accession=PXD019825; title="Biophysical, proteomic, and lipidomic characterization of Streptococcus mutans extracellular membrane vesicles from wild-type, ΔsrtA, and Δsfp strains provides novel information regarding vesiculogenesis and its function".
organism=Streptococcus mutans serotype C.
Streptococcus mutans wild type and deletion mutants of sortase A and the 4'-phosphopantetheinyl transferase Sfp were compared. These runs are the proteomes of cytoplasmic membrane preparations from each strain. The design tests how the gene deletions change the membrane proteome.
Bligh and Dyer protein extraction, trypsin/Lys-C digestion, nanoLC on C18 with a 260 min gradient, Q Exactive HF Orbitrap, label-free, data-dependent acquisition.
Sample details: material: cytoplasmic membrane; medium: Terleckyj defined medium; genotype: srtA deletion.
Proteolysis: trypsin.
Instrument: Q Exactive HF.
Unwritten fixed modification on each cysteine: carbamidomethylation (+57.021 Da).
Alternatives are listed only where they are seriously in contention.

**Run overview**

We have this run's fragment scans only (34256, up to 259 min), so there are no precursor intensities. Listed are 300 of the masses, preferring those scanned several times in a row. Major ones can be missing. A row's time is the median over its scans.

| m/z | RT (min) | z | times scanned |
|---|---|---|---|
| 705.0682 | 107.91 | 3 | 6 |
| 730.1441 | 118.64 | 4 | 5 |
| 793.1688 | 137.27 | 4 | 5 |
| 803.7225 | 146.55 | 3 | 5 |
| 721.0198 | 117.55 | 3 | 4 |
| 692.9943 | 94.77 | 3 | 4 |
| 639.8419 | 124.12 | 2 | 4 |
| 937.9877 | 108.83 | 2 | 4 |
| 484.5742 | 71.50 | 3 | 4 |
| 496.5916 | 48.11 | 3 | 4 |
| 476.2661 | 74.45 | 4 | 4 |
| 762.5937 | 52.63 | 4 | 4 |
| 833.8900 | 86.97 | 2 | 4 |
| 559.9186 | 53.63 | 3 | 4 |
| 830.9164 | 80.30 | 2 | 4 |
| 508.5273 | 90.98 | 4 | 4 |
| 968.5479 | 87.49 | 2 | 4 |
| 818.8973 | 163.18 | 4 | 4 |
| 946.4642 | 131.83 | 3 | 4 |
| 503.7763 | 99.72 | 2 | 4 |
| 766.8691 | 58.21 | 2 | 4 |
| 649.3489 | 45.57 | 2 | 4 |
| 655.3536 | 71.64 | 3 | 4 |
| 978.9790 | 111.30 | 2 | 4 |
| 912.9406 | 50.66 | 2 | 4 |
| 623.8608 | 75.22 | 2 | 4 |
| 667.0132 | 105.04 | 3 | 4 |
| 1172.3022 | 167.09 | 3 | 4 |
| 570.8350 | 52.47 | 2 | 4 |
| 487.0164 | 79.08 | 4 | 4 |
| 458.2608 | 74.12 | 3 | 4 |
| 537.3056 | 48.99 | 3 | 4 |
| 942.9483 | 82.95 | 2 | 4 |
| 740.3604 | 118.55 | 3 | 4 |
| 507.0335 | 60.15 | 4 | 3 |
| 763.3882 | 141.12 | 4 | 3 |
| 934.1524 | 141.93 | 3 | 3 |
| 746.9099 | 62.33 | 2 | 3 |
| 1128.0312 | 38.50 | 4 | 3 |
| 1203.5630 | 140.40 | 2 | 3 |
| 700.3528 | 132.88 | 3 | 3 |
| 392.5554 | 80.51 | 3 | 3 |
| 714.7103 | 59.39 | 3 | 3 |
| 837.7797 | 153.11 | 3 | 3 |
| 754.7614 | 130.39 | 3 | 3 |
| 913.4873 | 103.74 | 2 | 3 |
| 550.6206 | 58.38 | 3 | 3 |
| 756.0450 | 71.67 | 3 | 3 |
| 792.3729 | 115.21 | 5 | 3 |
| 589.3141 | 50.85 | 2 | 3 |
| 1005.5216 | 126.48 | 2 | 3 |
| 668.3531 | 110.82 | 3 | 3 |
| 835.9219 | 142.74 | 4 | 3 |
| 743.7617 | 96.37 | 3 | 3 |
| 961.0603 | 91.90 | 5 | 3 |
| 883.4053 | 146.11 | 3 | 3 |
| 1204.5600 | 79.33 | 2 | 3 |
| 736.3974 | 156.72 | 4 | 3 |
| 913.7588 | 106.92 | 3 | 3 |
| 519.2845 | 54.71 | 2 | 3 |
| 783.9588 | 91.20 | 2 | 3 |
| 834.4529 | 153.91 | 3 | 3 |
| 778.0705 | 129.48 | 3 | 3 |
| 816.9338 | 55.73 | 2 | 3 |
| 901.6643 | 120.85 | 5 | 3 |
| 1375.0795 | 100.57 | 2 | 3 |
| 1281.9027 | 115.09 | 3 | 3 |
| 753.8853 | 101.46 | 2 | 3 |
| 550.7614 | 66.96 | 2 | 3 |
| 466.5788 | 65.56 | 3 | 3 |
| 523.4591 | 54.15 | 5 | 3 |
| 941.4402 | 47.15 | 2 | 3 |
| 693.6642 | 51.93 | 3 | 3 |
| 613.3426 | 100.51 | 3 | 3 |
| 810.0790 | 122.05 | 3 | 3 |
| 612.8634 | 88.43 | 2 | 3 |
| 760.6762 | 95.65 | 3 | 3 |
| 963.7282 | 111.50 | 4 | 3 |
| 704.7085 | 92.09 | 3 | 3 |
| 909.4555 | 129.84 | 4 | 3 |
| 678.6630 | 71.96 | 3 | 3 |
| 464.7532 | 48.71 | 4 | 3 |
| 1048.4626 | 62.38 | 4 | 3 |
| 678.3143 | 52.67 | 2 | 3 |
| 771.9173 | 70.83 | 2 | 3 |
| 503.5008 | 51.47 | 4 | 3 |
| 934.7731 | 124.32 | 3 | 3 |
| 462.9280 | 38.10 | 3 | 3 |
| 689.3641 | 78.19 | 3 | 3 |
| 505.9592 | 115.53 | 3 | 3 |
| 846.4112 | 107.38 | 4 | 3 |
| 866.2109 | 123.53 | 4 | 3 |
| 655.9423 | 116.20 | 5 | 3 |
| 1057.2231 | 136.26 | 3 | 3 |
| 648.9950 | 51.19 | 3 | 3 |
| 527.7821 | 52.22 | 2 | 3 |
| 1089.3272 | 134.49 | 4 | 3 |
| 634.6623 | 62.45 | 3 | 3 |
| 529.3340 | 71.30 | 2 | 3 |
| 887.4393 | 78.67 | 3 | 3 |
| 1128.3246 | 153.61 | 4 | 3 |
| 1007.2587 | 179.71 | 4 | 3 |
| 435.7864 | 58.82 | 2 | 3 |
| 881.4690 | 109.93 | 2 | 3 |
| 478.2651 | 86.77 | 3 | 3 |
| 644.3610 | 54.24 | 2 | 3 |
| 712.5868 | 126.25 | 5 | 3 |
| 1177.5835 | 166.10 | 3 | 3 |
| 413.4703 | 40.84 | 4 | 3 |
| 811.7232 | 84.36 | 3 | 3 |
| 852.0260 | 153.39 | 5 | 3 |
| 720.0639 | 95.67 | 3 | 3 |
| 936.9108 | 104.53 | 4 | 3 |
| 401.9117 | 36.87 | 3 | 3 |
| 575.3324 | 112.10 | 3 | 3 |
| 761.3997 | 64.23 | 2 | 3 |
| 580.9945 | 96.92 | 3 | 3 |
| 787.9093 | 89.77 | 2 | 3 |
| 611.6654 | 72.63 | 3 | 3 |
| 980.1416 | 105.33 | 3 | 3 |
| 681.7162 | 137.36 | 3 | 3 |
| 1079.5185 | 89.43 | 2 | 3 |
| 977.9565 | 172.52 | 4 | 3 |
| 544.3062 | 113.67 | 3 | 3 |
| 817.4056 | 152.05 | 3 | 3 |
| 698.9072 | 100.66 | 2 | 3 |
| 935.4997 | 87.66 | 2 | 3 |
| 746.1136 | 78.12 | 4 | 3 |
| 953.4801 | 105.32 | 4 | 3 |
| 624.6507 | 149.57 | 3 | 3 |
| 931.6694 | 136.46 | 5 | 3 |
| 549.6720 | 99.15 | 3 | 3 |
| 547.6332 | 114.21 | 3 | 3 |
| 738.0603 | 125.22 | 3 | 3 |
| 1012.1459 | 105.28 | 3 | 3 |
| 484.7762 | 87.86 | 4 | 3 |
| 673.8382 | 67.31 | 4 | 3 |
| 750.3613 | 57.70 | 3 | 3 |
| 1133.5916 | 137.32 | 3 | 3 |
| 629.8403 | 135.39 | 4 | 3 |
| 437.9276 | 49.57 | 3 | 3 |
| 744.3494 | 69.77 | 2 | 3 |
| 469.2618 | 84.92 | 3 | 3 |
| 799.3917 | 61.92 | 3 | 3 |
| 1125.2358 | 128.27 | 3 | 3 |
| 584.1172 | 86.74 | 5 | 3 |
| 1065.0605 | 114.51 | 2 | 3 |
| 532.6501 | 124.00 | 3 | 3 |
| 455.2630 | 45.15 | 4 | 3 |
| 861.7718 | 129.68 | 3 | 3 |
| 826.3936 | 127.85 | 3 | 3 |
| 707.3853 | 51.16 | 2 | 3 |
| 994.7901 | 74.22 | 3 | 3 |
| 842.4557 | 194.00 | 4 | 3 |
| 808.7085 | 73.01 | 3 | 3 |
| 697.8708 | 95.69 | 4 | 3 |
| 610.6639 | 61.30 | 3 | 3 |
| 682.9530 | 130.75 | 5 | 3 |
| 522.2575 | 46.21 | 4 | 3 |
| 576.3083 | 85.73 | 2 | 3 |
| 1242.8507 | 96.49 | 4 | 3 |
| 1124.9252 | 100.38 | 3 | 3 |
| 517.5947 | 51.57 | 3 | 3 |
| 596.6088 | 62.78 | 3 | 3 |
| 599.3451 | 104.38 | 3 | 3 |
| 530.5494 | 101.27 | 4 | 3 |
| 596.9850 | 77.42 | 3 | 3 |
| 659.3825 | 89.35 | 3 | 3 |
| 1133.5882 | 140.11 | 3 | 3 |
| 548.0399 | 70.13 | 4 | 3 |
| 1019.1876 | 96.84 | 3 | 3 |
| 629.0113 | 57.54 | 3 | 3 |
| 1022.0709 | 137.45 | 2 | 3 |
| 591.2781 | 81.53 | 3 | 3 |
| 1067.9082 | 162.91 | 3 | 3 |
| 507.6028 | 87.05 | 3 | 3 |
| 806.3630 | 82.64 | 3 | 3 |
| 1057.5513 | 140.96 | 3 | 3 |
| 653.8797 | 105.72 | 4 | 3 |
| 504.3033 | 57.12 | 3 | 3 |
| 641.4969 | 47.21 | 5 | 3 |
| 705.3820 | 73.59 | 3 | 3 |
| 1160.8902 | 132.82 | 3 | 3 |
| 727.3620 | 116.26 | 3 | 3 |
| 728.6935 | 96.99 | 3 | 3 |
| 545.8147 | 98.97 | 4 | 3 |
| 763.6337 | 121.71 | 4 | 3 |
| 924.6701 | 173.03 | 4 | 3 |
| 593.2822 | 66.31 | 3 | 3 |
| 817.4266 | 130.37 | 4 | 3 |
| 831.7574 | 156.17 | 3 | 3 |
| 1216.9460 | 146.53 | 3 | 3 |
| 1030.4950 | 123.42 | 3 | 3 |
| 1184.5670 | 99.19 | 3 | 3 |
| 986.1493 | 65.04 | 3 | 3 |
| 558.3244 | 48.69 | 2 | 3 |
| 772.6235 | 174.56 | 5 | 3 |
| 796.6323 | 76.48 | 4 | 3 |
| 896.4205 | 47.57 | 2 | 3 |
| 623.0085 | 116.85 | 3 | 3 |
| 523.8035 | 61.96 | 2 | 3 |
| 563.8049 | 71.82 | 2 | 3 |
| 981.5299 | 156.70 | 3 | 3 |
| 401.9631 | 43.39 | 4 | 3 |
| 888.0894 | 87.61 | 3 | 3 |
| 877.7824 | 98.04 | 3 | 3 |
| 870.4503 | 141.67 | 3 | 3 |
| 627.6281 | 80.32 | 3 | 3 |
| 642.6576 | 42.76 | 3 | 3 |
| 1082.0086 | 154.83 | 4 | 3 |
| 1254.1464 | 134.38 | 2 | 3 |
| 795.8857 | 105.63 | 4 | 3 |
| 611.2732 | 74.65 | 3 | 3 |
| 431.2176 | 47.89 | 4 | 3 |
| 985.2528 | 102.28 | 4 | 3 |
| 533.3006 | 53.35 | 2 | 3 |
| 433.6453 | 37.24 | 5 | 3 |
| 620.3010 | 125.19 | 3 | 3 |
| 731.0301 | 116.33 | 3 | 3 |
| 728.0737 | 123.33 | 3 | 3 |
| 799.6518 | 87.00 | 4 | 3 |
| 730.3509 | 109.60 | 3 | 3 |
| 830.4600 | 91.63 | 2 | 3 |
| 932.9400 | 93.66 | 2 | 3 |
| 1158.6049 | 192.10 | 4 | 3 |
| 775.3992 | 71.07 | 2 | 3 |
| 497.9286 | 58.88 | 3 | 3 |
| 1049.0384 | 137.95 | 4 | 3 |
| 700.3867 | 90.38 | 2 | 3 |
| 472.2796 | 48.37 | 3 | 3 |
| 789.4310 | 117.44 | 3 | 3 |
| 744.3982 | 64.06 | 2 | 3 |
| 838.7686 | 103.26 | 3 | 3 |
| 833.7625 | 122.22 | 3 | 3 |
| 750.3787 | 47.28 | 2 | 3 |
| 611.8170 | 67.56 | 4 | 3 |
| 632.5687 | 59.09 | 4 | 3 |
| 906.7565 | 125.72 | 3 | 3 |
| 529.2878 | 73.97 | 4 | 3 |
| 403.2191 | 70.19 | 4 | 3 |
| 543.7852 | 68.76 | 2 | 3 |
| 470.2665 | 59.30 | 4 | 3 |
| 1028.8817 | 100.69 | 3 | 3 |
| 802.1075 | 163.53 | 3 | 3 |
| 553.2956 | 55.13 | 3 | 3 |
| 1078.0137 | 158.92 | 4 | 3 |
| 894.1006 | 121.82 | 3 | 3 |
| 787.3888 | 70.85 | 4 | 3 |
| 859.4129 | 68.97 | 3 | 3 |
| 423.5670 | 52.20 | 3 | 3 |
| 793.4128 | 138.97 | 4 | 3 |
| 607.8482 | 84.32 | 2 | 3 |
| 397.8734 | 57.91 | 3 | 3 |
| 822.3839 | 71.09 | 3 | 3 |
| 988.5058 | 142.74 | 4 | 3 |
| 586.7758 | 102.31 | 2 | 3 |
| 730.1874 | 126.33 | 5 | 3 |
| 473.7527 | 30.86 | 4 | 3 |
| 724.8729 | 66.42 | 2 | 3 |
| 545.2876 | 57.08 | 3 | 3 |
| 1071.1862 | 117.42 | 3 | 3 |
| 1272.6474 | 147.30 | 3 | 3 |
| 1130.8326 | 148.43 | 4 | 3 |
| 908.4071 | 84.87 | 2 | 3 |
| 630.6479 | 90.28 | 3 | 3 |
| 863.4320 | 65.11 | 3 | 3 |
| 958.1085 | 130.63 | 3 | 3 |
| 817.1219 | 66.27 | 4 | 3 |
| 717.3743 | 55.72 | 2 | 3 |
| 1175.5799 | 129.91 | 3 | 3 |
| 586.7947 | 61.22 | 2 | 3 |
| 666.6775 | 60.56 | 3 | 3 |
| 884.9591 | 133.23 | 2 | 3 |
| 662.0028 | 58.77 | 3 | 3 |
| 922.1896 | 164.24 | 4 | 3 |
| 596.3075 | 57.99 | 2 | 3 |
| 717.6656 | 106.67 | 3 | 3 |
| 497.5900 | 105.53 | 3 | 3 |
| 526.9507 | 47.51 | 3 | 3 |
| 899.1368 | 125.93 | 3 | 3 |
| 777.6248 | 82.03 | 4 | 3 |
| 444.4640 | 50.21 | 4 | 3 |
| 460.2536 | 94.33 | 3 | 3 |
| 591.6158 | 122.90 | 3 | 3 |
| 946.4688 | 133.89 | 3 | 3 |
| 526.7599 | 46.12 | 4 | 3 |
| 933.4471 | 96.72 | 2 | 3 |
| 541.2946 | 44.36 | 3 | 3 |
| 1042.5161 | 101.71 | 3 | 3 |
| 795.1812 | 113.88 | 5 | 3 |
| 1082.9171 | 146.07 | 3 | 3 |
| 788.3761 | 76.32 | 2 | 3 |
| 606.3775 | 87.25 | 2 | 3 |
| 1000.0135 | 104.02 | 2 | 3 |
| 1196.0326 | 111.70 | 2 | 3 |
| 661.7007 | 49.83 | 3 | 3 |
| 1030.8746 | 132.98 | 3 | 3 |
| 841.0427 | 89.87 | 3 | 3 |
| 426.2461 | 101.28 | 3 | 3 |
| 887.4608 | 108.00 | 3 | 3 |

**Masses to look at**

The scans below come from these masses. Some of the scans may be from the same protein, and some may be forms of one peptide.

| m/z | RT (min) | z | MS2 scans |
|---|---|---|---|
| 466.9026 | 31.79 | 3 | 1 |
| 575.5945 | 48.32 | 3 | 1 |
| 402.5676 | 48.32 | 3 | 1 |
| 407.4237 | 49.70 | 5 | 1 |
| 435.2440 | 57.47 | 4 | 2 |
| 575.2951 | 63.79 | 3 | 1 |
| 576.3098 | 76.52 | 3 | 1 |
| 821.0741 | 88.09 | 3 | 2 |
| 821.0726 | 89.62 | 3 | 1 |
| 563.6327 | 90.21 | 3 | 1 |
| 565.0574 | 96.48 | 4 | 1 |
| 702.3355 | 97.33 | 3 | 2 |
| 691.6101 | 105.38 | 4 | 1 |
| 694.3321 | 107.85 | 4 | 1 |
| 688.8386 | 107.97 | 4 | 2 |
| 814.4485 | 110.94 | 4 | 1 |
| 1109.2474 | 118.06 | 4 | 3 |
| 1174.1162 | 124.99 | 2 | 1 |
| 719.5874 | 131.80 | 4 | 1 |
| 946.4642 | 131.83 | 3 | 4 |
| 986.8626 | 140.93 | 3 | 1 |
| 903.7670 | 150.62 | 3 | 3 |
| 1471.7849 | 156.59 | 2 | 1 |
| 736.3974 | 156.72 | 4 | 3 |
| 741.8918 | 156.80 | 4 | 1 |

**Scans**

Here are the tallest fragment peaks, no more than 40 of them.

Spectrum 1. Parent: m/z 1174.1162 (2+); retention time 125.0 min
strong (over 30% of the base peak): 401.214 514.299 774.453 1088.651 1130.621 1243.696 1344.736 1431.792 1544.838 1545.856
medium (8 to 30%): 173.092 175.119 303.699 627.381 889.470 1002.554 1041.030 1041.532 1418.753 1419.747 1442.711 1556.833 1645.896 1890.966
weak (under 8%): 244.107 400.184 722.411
Peak annotations: no assignments
Candidates, best first: unknown

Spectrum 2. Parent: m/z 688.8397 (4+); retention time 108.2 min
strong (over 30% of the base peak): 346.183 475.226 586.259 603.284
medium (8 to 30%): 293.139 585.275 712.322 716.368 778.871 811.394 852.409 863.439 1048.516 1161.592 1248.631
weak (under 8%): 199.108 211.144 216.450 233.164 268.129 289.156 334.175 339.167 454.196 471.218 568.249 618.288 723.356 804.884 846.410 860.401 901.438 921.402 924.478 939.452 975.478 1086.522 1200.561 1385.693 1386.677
Peak annotations: 346.183 = y3 | 475.226 = y4 | 603.284 = y5 | 716.368 = y6 | 863.439 = y7 | 1048.516 = y9 | 1161.592 = y10 | 1248.631 = y11 | 1385.693 = y12 | 901.438 = y16^2 | 334.175 = b3 | 585.275 = y5-18 | 586.259 = y5-17 | 293.139 = y5-18^2 | 846.410 = y7-17 | 199.108 = int PT | 471.218 = int PTSAN | 618.288 = int PTSANF
Candidates, best first:
1. GIYPTSANFSTDLHSLGQFIQEGNR	very likely, 90%
Source protein: Glucose-6-phosphate isomerase (pgi, Q9X670)

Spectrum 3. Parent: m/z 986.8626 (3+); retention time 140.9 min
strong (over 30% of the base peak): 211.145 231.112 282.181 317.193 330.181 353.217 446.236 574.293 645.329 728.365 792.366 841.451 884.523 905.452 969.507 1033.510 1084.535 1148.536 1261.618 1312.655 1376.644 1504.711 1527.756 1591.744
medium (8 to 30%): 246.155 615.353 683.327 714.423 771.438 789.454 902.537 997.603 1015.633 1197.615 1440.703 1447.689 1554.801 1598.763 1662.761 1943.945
Peak annotations: 246.155 = y2 | 317.193 = y3 | 446.236 = y4 | 574.293 = y6 | 645.329 = y7 | 792.366 = y8 | 905.452 = y9 | 1033.510 = y10 | 1148.536 = y11 | 1261.618 = y12 | 1376.644 = y13 | 1447.689 = y14 | 1504.711 = y15 | 1591.744 = y16 | 1662.761 = y17 | 1943.945 = y20 | 789.454 = b8 | 902.537 = b9 | 1015.633 = b10 | 728.365 = y8-64 | 841.451 = y9-64 | 969.507 = y10-64 | 1084.535 = y11-64 | 1197.615 = y12-64 | 1312.655 = y13-64 | 1440.703 = y15-64 | 231.112 = b2-18 | 330.181 = b3-18 | 615.353 = b6-18 | 714.423 = b7-18 | 771.438 = b8-18 | 884.523 = b9-18 | 997.603 = b10-18 | 211.145 = int LP | 282.181 = int PIA | 353.217 = int PIAA
Candidates, best first:
1. FTVLTAVGLLPIAASGADLDQLM(ox)AGAEAAR	near certain, 99%
Source protein: Glucose-6-phosphate isomerase (pgi, Q9X670)

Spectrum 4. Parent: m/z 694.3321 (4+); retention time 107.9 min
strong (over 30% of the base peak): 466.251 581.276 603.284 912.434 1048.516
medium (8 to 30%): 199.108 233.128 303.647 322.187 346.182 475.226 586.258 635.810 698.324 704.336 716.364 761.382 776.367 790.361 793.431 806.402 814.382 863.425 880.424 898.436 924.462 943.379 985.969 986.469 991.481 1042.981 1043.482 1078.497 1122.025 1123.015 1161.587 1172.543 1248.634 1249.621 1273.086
Relative to scan 2, the neutral mass is about 21.97 Da heavier. Shared peaks include scan 2's y3, y4, y5, y6, y7, y9, y10 and y11. Shifted by that mass, divided by the ion's charge: that scan's y16^2 to 912.434.
Peak annotations: 346.182 = y3 | 475.226 = y4 | 603.284 = y5 | 716.364 = y6 | 863.425 = y7 | 991.481 = y8 | 1048.516 = y9 | 1161.587 = y10 | 1248.634 = y11 | 912.434 = y16^2 | 985.969 = y17^2 | 1042.981 = y18^2 | 1078.497 = y19^2 | 1122.025 = y20^2 | 1172.543 = y21^2 | 814.382 = y22^3 | 586.258 = y5-17 | 199.108 = int PT | 986.469 = y17^2 M+1 | 1043.482 = y18^2 M+1
Candidates, best first:
1. GIYPTSANFSTDLHSLGQFIQEGNR plus a sodium ion in place of a proton (+21.982 Da), site not determined	very likely, 90%
Source protein: Glucose-6-phosphate isomerase (pgi, Q9X670)

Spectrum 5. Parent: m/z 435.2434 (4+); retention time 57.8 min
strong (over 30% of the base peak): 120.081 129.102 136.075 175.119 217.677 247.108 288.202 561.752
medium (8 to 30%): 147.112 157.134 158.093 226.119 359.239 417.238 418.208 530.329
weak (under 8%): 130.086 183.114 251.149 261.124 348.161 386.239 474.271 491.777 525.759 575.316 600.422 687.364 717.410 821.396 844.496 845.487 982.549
Peak annotations: no assignments
Candidates, best first: unidentified

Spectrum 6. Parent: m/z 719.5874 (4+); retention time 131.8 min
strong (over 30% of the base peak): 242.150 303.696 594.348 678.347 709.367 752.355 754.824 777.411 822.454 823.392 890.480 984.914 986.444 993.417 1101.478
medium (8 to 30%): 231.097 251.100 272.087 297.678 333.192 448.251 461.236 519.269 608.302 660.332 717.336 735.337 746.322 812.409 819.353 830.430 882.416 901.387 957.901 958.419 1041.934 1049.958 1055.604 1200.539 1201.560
Peak annotations: 333.192 = y2 | 519.269 = y3 | 735.337 = y5 | 882.416 = y6 | 819.353 = y12^2 | 957.901 = y14^2 | 993.417 = y15^2 | 1049.958 = y16^2 | 448.251 = b4 | 678.347 = b6 | 777.411 = b7 | 717.336 = y5-18 | 984.914 = y15-17^2 | 660.332 = b6-18
Candidates, best first:
1. KGYVTEVLANYEPSLQYFSEWWK + a calcium ion in place of two protons (+37.947 Da) (site open)	toss-up, 40%
Source protein: Glucose-6-phosphate isomerase (pgi, Q9X670), if the peptide is right

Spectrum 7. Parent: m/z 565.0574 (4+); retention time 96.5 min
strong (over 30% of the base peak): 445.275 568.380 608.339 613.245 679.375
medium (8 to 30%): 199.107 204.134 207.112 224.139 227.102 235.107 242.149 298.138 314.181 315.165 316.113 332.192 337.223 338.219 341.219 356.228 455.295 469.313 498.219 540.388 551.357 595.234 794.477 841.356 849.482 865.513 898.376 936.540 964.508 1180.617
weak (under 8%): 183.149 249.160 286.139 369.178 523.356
Peak annotations: 204.134 = y2 | 332.192 = y3 | 445.275 = y4 | 608.339 = y5 | 679.375 = y6 | 849.482 = y8 | 964.508 = y9 | 356.228 = b3 | 469.313 = b4 | 568.380 = b5 | 794.477 = b7 | 865.513 = b8 | 1180.617 = b11 | 314.181 = y3-18 | 315.165 = y3-17 | 338.219 = b3-18 | 551.357 = b5-17 | 540.388 = a5 | 199.107 = int PE-28 | 207.112 = int AY-28 | 227.102 = int PE | 235.107 = int AY | 242.149 = int LQ | 286.139 = int LDG | 298.138 = int PEA | 316.113 = int AED | 341.219 = int NIL | 369.178 = int PEAA | 498.219 = int PEAAE | 613.245 = int PEAAED
Candidates, best first:
1. KNILVPEAAEDLDGLAYLQGK	near certain, 99%
Source protein: Glucose-6-phosphate isomerase (pgi, Q9X670)

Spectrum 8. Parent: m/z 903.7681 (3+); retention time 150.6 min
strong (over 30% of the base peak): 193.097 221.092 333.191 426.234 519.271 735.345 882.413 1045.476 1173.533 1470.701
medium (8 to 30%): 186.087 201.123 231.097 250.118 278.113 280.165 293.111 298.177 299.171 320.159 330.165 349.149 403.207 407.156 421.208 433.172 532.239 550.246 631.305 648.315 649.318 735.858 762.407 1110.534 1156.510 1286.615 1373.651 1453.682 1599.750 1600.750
Peak annotations: 333.191 = y2 | 519.271 = y3 | 648.315 = y4 | 735.345 = y5 | 882.413 = y6 | 1045.476 = y7 | 1173.533 = y8 | 1286.615 = y9 | 1373.651 = y10 | 1470.701 = y11 | 735.858 = y11^2 | 1599.750 = y12 | 221.092 = b2 | 320.159 = b3 | 421.208 = b4 | 550.246 = b5 | 649.318 = b6 | 762.407 = b7 | 1110.534 = b10 | 1156.510 = y8-17 | 1453.682 = y11-17 | 532.239 = b5-18 | 631.305 = b6-18 | 193.097 = a2 | 186.087 = int AN | 201.123 = int VT | 231.097 = int TE | 250.118 = int NY-28 | 278.113 = int NY | 280.165 = int PSL-18 | 293.111 = int YE | 298.177 = int PSL | 299.171 = int LAN | 330.165 = int VTE | 349.149 = int ANY | 407.156 = int NYE | 426.234 = int PSLQ | 1600.750 = y12 M+1
Candidates, best first:
1. GYVTEVLANYEPSLQYFSEWWK	near certain, 99%
Source protein: Glucose-6-phosphate isomerase (pgi, Q9X670)

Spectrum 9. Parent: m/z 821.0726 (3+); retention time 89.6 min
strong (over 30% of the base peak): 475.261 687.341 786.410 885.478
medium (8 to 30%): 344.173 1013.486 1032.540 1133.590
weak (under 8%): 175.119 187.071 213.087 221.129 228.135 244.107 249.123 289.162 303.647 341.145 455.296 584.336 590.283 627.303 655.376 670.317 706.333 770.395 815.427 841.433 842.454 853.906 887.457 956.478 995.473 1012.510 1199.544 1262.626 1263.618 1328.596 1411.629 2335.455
Peak annotations: 175.119 = y1 | 289.162 = y3 | 475.261 = y5 | 590.283 = y6 | 687.341 = y7 | 344.173 = y7^2 | 786.410 = y8 | 885.478 = y9 | 1032.540 = y10 | 1133.590 = y11 | 1262.626 = y12 | 228.135 = b3 | 455.296 = b5 | 584.336 = b6 | 655.376 = b7 | 770.395 = b8 | 841.433 = b9 | 956.478 = b10 | 1013.486 = b11 | 1328.596 = b13 | 670.317 = y7-17 | 995.473 = b11-18 | 1411.629 = b14-18 | 706.333 = b14-18^2 | 187.071 = int AD | 213.087 = int PD | 221.129 = int TF-28 | 244.107 = int GW | 249.123 = int TF
Candidates, best first:
1. GAVKVEADAN(deam)GWETFVVPDSVGGR	near certain, 98%
Source protein: Glucose-6-phosphate isomerase (pgi, Q9X670)

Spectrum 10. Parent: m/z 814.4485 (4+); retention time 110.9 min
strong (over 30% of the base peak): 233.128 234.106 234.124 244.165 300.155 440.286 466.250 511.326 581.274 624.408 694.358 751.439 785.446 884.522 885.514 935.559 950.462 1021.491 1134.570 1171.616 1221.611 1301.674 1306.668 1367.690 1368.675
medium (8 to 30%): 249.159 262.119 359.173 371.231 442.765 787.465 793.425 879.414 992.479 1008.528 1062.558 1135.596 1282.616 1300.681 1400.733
Peak annotations: 244.165 = y2 | 440.286 = y4 | 511.326 = y5 | 624.408 = y6 | 787.465 = y7 | 884.522 = y8 | 442.765 = y8^2 | 1300.681 = y12 | 300.155 = b3 | 1301.674 = y12 M+1
Candidates, best first:
1. ALDVQEAAQHLPLDKILVETDAPYLAPVPK	very likely, 90%
Source protein: Deoxyribonuclease (SMU_341, Q8DVW9)

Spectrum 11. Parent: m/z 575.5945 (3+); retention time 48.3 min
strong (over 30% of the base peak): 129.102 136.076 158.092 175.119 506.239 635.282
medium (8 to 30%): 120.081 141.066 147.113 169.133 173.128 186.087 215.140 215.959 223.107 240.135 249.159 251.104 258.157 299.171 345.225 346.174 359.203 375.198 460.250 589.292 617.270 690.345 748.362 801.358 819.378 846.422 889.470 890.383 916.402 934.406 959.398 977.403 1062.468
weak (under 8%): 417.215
Peak annotations: 175.119 = y1 | 375.198 = y3 | 506.239 = y4 | 635.282 = y5 | 748.362 = y6 | 890.383 = b9 | 977.403 = b10 | 158.092 = y1-17 | 617.270 = y5-18 | 959.398 = b10-18 | 223.107 = int SY-28 | 251.104 = int SY | 136.076 = imm. Y
Candidates, best first:
1. GGIMHSYSGSLEMAER	very likely, 90%
Source protein: Deoxyribonuclease (SMU_341, Q8DVW9)

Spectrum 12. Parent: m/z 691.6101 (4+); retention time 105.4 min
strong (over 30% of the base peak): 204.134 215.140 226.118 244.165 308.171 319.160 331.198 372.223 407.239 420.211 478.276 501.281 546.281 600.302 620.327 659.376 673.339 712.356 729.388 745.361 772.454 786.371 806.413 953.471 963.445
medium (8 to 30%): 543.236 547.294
Peak annotations: 204.134 = y2 | 319.160 = y3 | 420.211 = y4 | 620.327 = y6 | 308.171 = b3 | 407.239 = b4 | 478.276 = b5 | 806.413 = b8
Candidates, best first:
1. AVHVAVDNFLATSKYDDIIASLTN(deam)GK	very likely, 90%
Source protein: PTS system mannitol-specific EIICB component (IGS65_002375, A0AAX1K3Q9)

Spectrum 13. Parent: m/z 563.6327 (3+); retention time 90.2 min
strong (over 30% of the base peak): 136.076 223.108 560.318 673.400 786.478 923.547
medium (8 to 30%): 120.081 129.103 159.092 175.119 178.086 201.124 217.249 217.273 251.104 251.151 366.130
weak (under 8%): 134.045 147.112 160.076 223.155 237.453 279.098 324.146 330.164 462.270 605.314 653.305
Peak annotations: 175.119 = y1 | 560.318 = y5 | 673.400 = y6 | 786.478 = y7 | 923.547 = y8 | 462.270 = y8^2 | 251.104 = b2 | 366.130 = b3 | 223.108 = a2 | 201.124 = int SL | 223.155 = int HL-28 | 251.151 = int HL | 279.098 = int YD | 324.146 = int WH | 330.164 = int DLT | 136.076 = imm. Y | 159.092 = imm. W
Candidates, best first:
1. SYDLTWHLIGSLQR	near certain, 99%
Source protein: Pyridoxal phosphate homeostasis protein (ylmE, Q8DVD8)

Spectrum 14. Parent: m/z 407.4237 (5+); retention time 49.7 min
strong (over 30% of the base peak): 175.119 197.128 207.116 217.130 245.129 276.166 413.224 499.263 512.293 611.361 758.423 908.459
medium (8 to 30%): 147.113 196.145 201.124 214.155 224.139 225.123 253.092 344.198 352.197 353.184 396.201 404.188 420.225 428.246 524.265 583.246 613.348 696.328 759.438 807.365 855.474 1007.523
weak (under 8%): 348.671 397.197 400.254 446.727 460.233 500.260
Peak annotations: 175.119 = y1 | 276.166 = y2 | 413.224 = y3 | 207.116 = y3^2 | 512.293 = y4 | 611.361 = y5 | 758.423 = y6 | 428.246 = y7^2 | 396.201 = y3-17 | 224.139 = b2-18 | 225.123 = b2-17 | 352.197 = b3-18 | 353.184 = b3-17 | 524.265 = b9-18^2 | 214.155 = a2 | 201.124 = int LS | 245.129 = int PF | 253.092 = int DH | 344.198 = int PFV
Candidates, best first:
1. QIQLSKDHDLPFVVHTR	very likely, 90%
Source protein: Deoxyribonuclease (SMU_341, Q8DVW9)

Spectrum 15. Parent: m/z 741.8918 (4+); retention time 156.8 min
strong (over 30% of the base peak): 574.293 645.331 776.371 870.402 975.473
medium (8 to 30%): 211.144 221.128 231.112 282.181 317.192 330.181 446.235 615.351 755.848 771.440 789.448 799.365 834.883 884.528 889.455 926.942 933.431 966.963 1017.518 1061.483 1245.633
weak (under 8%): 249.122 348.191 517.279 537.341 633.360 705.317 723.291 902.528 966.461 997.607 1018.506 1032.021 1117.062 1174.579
Against scan 3, this peptide measures about 5.97 Da heavier. Shared peaks include scan 3's b8, b9, y3, y4, y6 and y7.
Peak annotations: 317.192 = y3 | 446.235 = y4 | 574.293 = y6 | 645.331 = y7 | 776.371 = y8 | 889.455 = y9 | 1017.518 = y10 | 1245.633 = y12 | 755.848 = y15^2 | 799.365 = y16^2 | 834.883 = y17^2 | 870.402 = y18^2 | 926.942 = y19^2 | 975.473 = y20^2 | 1032.021 = y21^2 | 1117.062 = y23^2 | 249.122 = b2 | 348.191 = b3 | 633.360 = b6 | 789.448 = b8 | 902.528 = b9 | 966.461 = y20-18^2 | 966.963 = y20-17^2 | 231.112 = b2-18 | 330.181 = b3-18 | 615.351 = b6-18 | 771.440 = b8-18 | 884.528 = b9-18 | 997.607 = b10-18 | 221.128 = a2 | 211.144 = int LP | 282.181 = int PIA
Candidates, best first:
1. FTVLTAVGLLPIAASGADLDQLMAGAEAAR plus a sodium ion in place of a proton (+21.982 Da), site not determined	very likely, 90%
Source protein: Glucose-6-phosphate isomerase (pgi, Q9X670)

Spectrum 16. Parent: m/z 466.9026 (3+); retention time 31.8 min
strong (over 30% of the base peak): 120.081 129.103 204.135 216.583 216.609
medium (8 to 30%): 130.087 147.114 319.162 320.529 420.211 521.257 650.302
Peak annotations: 147.114 = y1 | 204.135 = y2 | 319.162 = y3 | 420.211 = y4 | 521.257 = y5 | 650.302 = y6 | 129.103 = y1-18 | 130.087 = y1-17 | 120.081 = imm. F
Candidates, best first:
1. LKAGMTFETTDGK	near certain, 99%
Source protein: Elongation factor P (efp, Q8DSE7)

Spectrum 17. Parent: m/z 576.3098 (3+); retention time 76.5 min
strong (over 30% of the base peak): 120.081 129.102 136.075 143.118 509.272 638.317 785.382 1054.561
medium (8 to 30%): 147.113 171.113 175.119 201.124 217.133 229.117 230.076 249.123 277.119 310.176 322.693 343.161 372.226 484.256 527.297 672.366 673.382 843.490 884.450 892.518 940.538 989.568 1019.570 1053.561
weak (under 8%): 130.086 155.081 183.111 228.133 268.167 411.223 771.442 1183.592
Peak annotations: no assignments
Candidates, best first: no reliable match
A peptide near this m/z would explain some peaks: GLPFKEGLVFEAQYK (3+), giving 147.113 = y1 | 171.113 = b2 | 268.167 = b3 | 310.176 = y2 | 509.272 = y4 | 638.317 = y5 | 785.382 = y6 | 884.450 = y7 | 1054.561 = y9 | 1183.592 = y10

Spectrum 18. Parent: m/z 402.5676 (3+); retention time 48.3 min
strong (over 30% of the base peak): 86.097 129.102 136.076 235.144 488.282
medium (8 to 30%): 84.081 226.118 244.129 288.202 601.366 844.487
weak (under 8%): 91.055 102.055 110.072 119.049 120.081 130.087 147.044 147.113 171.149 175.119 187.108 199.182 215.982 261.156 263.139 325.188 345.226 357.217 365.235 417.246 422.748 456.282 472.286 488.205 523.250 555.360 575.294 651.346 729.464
Peak annotations: 175.119 = y1 | 288.202 = y2 | 417.246 = y3 | 488.282 = y4 | 601.366 = y5 | 729.464 = y6 | 365.235 = y6^2 | 844.487 = y7 | 422.748 = y7^2 | 472.286 = y8^2 | 263.139 = b2 | 235.144 = a2 | 244.129 = int DK | 456.282 = int VDKI | 84.081 = imm. K-17 | 86.097 = imm. L/I | 102.055 = imm. E | 136.076 = imm. Y
Candidates, best first:
1. YVVDKIAELR	near certain, 99%
Source protein: Deoxyribonuclease (SMU_341, Q8DVW9)

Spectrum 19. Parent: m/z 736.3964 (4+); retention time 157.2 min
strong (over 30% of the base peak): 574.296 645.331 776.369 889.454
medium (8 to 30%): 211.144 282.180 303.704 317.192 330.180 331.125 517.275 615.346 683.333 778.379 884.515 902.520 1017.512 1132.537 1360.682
Compared with scan 3, the neutral mass is about 16.01 Da lighter. Recurring here: that scan's y3, y6 and y7. Shifted by that mass: scan 3's y8 to 776.369, y9 to 889.454, y10 to 1017.512, y11 to 1132.537.
Peak annotations: 317.192 = y3 | 517.275 = y5 | 574.296 = y6 | 645.331 = y7 | 776.369 = y8 | 889.454 = y9 | 1017.512 = y10 | 1132.537 = y11 | 330.180 = b3-18 | 615.346 = b6-18 | 884.515 = b9-18 | 211.144 = int LP | 282.180 = int PIA | 331.125 = int SGAD
Candidates, best first:
1. FTVLTAVGLLPIAASGADLDQLMAGAEAAR	very likely, 90%
Source protein: Glucose-6-phosphate isomerase (pgi, Q9X670)

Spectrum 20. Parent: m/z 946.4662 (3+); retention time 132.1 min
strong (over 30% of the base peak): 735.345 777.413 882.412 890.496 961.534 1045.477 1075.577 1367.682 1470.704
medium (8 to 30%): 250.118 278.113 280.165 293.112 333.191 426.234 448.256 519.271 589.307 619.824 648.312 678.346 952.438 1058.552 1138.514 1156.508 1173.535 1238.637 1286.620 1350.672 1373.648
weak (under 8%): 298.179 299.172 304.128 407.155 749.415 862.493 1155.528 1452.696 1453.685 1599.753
Relative to scan 8, this peptide measures about 128.09 Da heavier. Recurring here: scan 8's y5, y6, y7, y8, y9, y10, y11 and y12. Shifted by that mass: scan 8's b3 to 448.256 (b4 here), b5 to 678.346 (b6 here), b6 to 777.413 (b7 here), b7 to 890.496 (b8 here), b10 to 1238.637 (b11 here).
Peak annotations: 333.191 = y2 | 519.271 = y3 | 648.312 = y4 | 735.345 = y5 | 882.412 = y6 | 1045.477 = y7 | 1173.535 = y8 | 1286.620 = y9 | 1373.648 = y10 | 1470.704 = y11 | 1599.753 = y12 | 448.256 = b4 | 678.346 = b6 | 777.413 = b7 | 890.496 = b8 | 961.534 = b9 | 1075.577 = b10 | 1238.637 = b11 | 619.824 = b11^2 | 1367.682 = b12 | 1155.528 = y8-18 | 1156.508 = y8-17 | 1452.696 = y11-18 | 1453.685 = y11-17 | 1058.552 = b10-17 | 749.415 = a7 | 250.118 = int NY-28 | 278.113 = int NY | 293.112 = int YE | 299.172 = int LAN | 407.155 = int NYE | 426.234 = int PSLQ
Candidates, best first:
1. KGYVTEVLANYEPSLQYFSEWWK	near certain, 99%
Source protein: Glucose-6-phosphate isomerase (pgi, Q9X670)

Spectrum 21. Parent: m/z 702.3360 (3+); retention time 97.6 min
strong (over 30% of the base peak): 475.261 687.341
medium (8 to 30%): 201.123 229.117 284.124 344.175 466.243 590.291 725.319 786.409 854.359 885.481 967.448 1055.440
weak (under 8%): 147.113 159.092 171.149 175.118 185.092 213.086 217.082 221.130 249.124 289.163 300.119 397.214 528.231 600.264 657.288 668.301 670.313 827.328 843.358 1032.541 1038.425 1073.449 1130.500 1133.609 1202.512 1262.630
Relative to scan 9, the neutral mass is about 356.21 Da lighter. The peaks in common include that scan's y6, y7, y7^2, y8, y9, y10, y11 and y12. Shifted by that mass: that scan's b10 to 600.264 (b6 here), b11 to 657.288 (b7 here).
Peak annotations: 175.118 = y1 | 289.163 = y3 | 475.261 = y5 | 590.291 = y6 | 687.341 = y7 | 344.175 = y7^2 | 786.409 = y8 | 885.481 = y9 | 1032.541 = y10 | 1133.609 = y11 | 1262.630 = y12 | 229.117 = b2 | 600.264 = b6 | 657.288 = b7 | 843.358 = b8 | 1073.449 = b10 | 670.313 = y7-17 | 1055.440 = b10-18 | 1202.512 = b11-18 | 201.123 = a2 | 185.092 = int PD-28 | 213.086 = int PD | 221.130 = int TF-28 | 249.124 = int TF | 300.119 = int PDS | 159.092 = imm. W
Candidates, best first:
1. VEADANGWETFVVPDSVGGR	near certain, 99%
Source protein: Glucose-6-phosphate isomerase (pgi, Q9X670)

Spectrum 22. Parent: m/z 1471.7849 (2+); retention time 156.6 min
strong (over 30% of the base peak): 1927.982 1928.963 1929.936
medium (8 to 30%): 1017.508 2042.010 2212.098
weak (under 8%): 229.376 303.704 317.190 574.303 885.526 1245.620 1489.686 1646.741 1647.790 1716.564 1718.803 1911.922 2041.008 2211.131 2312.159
Same neutral mass as scan 19, at another charge. Recurring here: scan 19's y3, y6 and y10.
Peak annotations: 317.190 = y3 | 574.303 = y6 | 1017.508 = y10 | 1245.620 = y12 | 1646.741 = y17 | 1927.982 = y20 | 2041.008 = y21 | 2211.131 = y23
Candidates, best first:
1. FTVLTAVGLLPIAASGADLDQLMAGAEAAR	toss-up, 60%
Source protein: Glucose-6-phosphate isomerase (pgi, Q9X670), if the peptide is right

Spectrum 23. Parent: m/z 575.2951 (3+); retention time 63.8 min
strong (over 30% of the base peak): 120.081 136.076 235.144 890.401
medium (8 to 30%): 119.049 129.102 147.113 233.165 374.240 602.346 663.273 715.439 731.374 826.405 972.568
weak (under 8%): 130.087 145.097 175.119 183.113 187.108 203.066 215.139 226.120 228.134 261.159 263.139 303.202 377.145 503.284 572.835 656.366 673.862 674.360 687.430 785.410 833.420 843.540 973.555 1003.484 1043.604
Peak annotations: 147.113 = y1 | 303.202 = y3 | 374.240 = y4 | 503.284 = y5 | 602.346 = y6 | 715.439 = y7 | 843.540 = y8 | 972.568 = y9 | 1043.604 = y10 | 572.835 = y11^2 | 673.862 = y13^2 | 731.374 = y14^2 | 263.139 = b2 | 129.102 = y1-18 | 130.087 = y1-17 | 663.273 = b6-18 | 235.144 = a2 | 203.066 = int DS | 228.134 = int AGV | 136.076 = imm. Y
Candidates, best first:
1. YVDSDTAEKLVEAGVK	near certain, 99%
Source protein: Pyridoxal phosphate homeostasis protein (ylmE, Q8DVD8)

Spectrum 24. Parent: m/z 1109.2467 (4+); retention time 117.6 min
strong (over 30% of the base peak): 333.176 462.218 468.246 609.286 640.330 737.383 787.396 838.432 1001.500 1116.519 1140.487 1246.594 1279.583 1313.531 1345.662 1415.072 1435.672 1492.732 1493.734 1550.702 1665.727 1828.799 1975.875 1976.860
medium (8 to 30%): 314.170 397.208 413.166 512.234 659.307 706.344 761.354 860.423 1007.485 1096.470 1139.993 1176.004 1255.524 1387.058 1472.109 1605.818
Peak annotations: no assignments
Candidates, best first: none found

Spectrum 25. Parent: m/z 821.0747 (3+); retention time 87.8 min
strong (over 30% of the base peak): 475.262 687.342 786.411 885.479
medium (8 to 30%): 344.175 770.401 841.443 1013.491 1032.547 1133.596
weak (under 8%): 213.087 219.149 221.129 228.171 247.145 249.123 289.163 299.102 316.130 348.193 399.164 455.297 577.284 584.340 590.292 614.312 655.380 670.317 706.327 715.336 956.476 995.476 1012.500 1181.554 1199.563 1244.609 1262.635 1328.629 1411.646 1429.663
The same precursor as scan 9, but 2 min earlier. The peaks in common include scan 9's y6, y7, y7^2, y8, y9, y10, y11 and y12.
Peak annotations: 289.163 = y3 | 475.262 = y5 | 590.292 = y6 | 687.342 = y7 | 344.175 = y7^2 | 786.411 = y8 | 885.479 = y9 | 1032.547 = y10 | 1133.596 = y11 | 1262.635 = y12 | 455.297 = b5 | 584.340 = b6 | 655.380 = b7 | 770.401 = b8 | 841.443 = b9 | 956.476 = b10 | 1013.491 = b11 | 1199.563 = b12 | 1429.663 = b14 | 715.336 = b14^2 | 670.317 = y7-17 | 219.149 = b5-18^2 | 995.476 = b11-18 | 1181.554 = b12-18 | 1411.646 = b14-18 | 706.327 = b14-18^2 | 213.087 = int PD | 221.129 = int TF-28 | 228.171 = int VK | 247.145 = int FV | 249.123 = int TF | 316.130 = int WE | 348.193 = int TFV
Candidates, best first:
1. GAVKVEADAN(deam)GWETFVVPDSVGGR	near certain, 99%
Source protein: Glucose-6-phosphate isomerase (pgi, Q9X670)

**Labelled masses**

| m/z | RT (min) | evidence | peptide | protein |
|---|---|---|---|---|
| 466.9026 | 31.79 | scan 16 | LKAGMTFETTDGK | efp |
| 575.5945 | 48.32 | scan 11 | GGIMHSYSGSLEMAER | Deoxyribonuclease (Q8DVW9) |
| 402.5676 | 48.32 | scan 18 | YVVDKIAELR | Deoxyribonuclease (Q8DVW9) |
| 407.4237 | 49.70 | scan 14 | QIQLSKDHDLPFVVHTR | Deoxyribonuclease (Q8DVW9) |
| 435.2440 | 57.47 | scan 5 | not assigned | - |
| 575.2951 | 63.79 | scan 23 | YVDSDTAEKLVEAGVK | ylmE |
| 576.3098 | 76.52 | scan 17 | not assigned | - |
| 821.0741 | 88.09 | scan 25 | GAVKVEADAN(deam)GWETFVVPDSVGGR | pgi |
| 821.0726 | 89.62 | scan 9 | GAVKVEADAN(deam)GWETFVVPDSVGGR | pgi |
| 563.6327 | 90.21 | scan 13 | SYDLTWHLIGSLQR | ylmE |
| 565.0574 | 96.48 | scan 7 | KNILVPEAAEDLDGLAYLQGK | pgi |
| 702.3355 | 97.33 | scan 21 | VEADANGWETFVVPDSVGGR | pgi |
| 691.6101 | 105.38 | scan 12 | AVHVAVDNFLATSKYDDIIASLTN(deam)GK | PTS system mannitol-specific EIICB component (A0AAX1K3Q9) |
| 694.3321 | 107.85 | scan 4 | GIYPTSANFSTDLHSLGQFIQEGNR with a sodium ion in place of a proton (+21.982 Da) (unlocalised) | pgi |
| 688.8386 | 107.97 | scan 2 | GIYPTSANFSTDLHSLGQFIQEGNR | pgi |
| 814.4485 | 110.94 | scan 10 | ALDVQEAAQHLPLDKILVETDAPYLAPVPK | Deoxyribonuclease (Q8DVW9) |
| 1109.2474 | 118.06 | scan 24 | not assigned | - |
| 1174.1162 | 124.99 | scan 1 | not assigned | - |
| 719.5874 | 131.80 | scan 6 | KGYVTEVLANYEPSLQYFSEWWK with a calcium ion in place of two protons (+37.947 Da); the site is not settled (only a guess) | pgi, if the peptide is right |
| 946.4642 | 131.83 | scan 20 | KGYVTEVLANYEPSLQYFSEWWK | pgi |
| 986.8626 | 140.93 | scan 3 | FTVLTAVGLLPIAASGADLDQLM(ox)AGAEAAR | pgi |
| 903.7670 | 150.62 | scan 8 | GYVTEVLANYEPSLQYFSEWWK | pgi |
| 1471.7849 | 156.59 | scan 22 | FTVLTAVGLLPIAASGADLDQLMAGAEAAR (uncertain) | pgi, if the peptide is right |
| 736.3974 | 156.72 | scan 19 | FTVLTAVGLLPIAASGADLDQLMAGAEAAR | pgi |
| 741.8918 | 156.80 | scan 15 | FTVLTAVGLLPIAASGADLDQLMAGAEAAR and a sodium ion in place of a proton (+21.982 Da), position not fixed by the fragments | pgi |

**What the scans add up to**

- Scans 2, 3, 4, 7, 8, 9, 15, 19, 20, 21 and 25: 7 peptides of Glucose-6-phosphate isomerase (pgi, Q9X670). These scans cover residues 185-238, 264-286, 299-323 and 337-357 of its 449 residues. Scans 6 and 22 may belong here too.
- Scans 10, 11, 14 and 18: 4 peptides of Deoxyribonuclease (SMU_341, Q8DVW9). These scans cover residues 157-173, 192-207, 226-255 and 267-276 of its 299 residues.
- Scans 13 and 23: 2 peptides of Pyridoxal phosphate homeostasis protein (ylmE, Q8DVD8). These scans cover residues 36-51 and 70-83 of its 223 residues.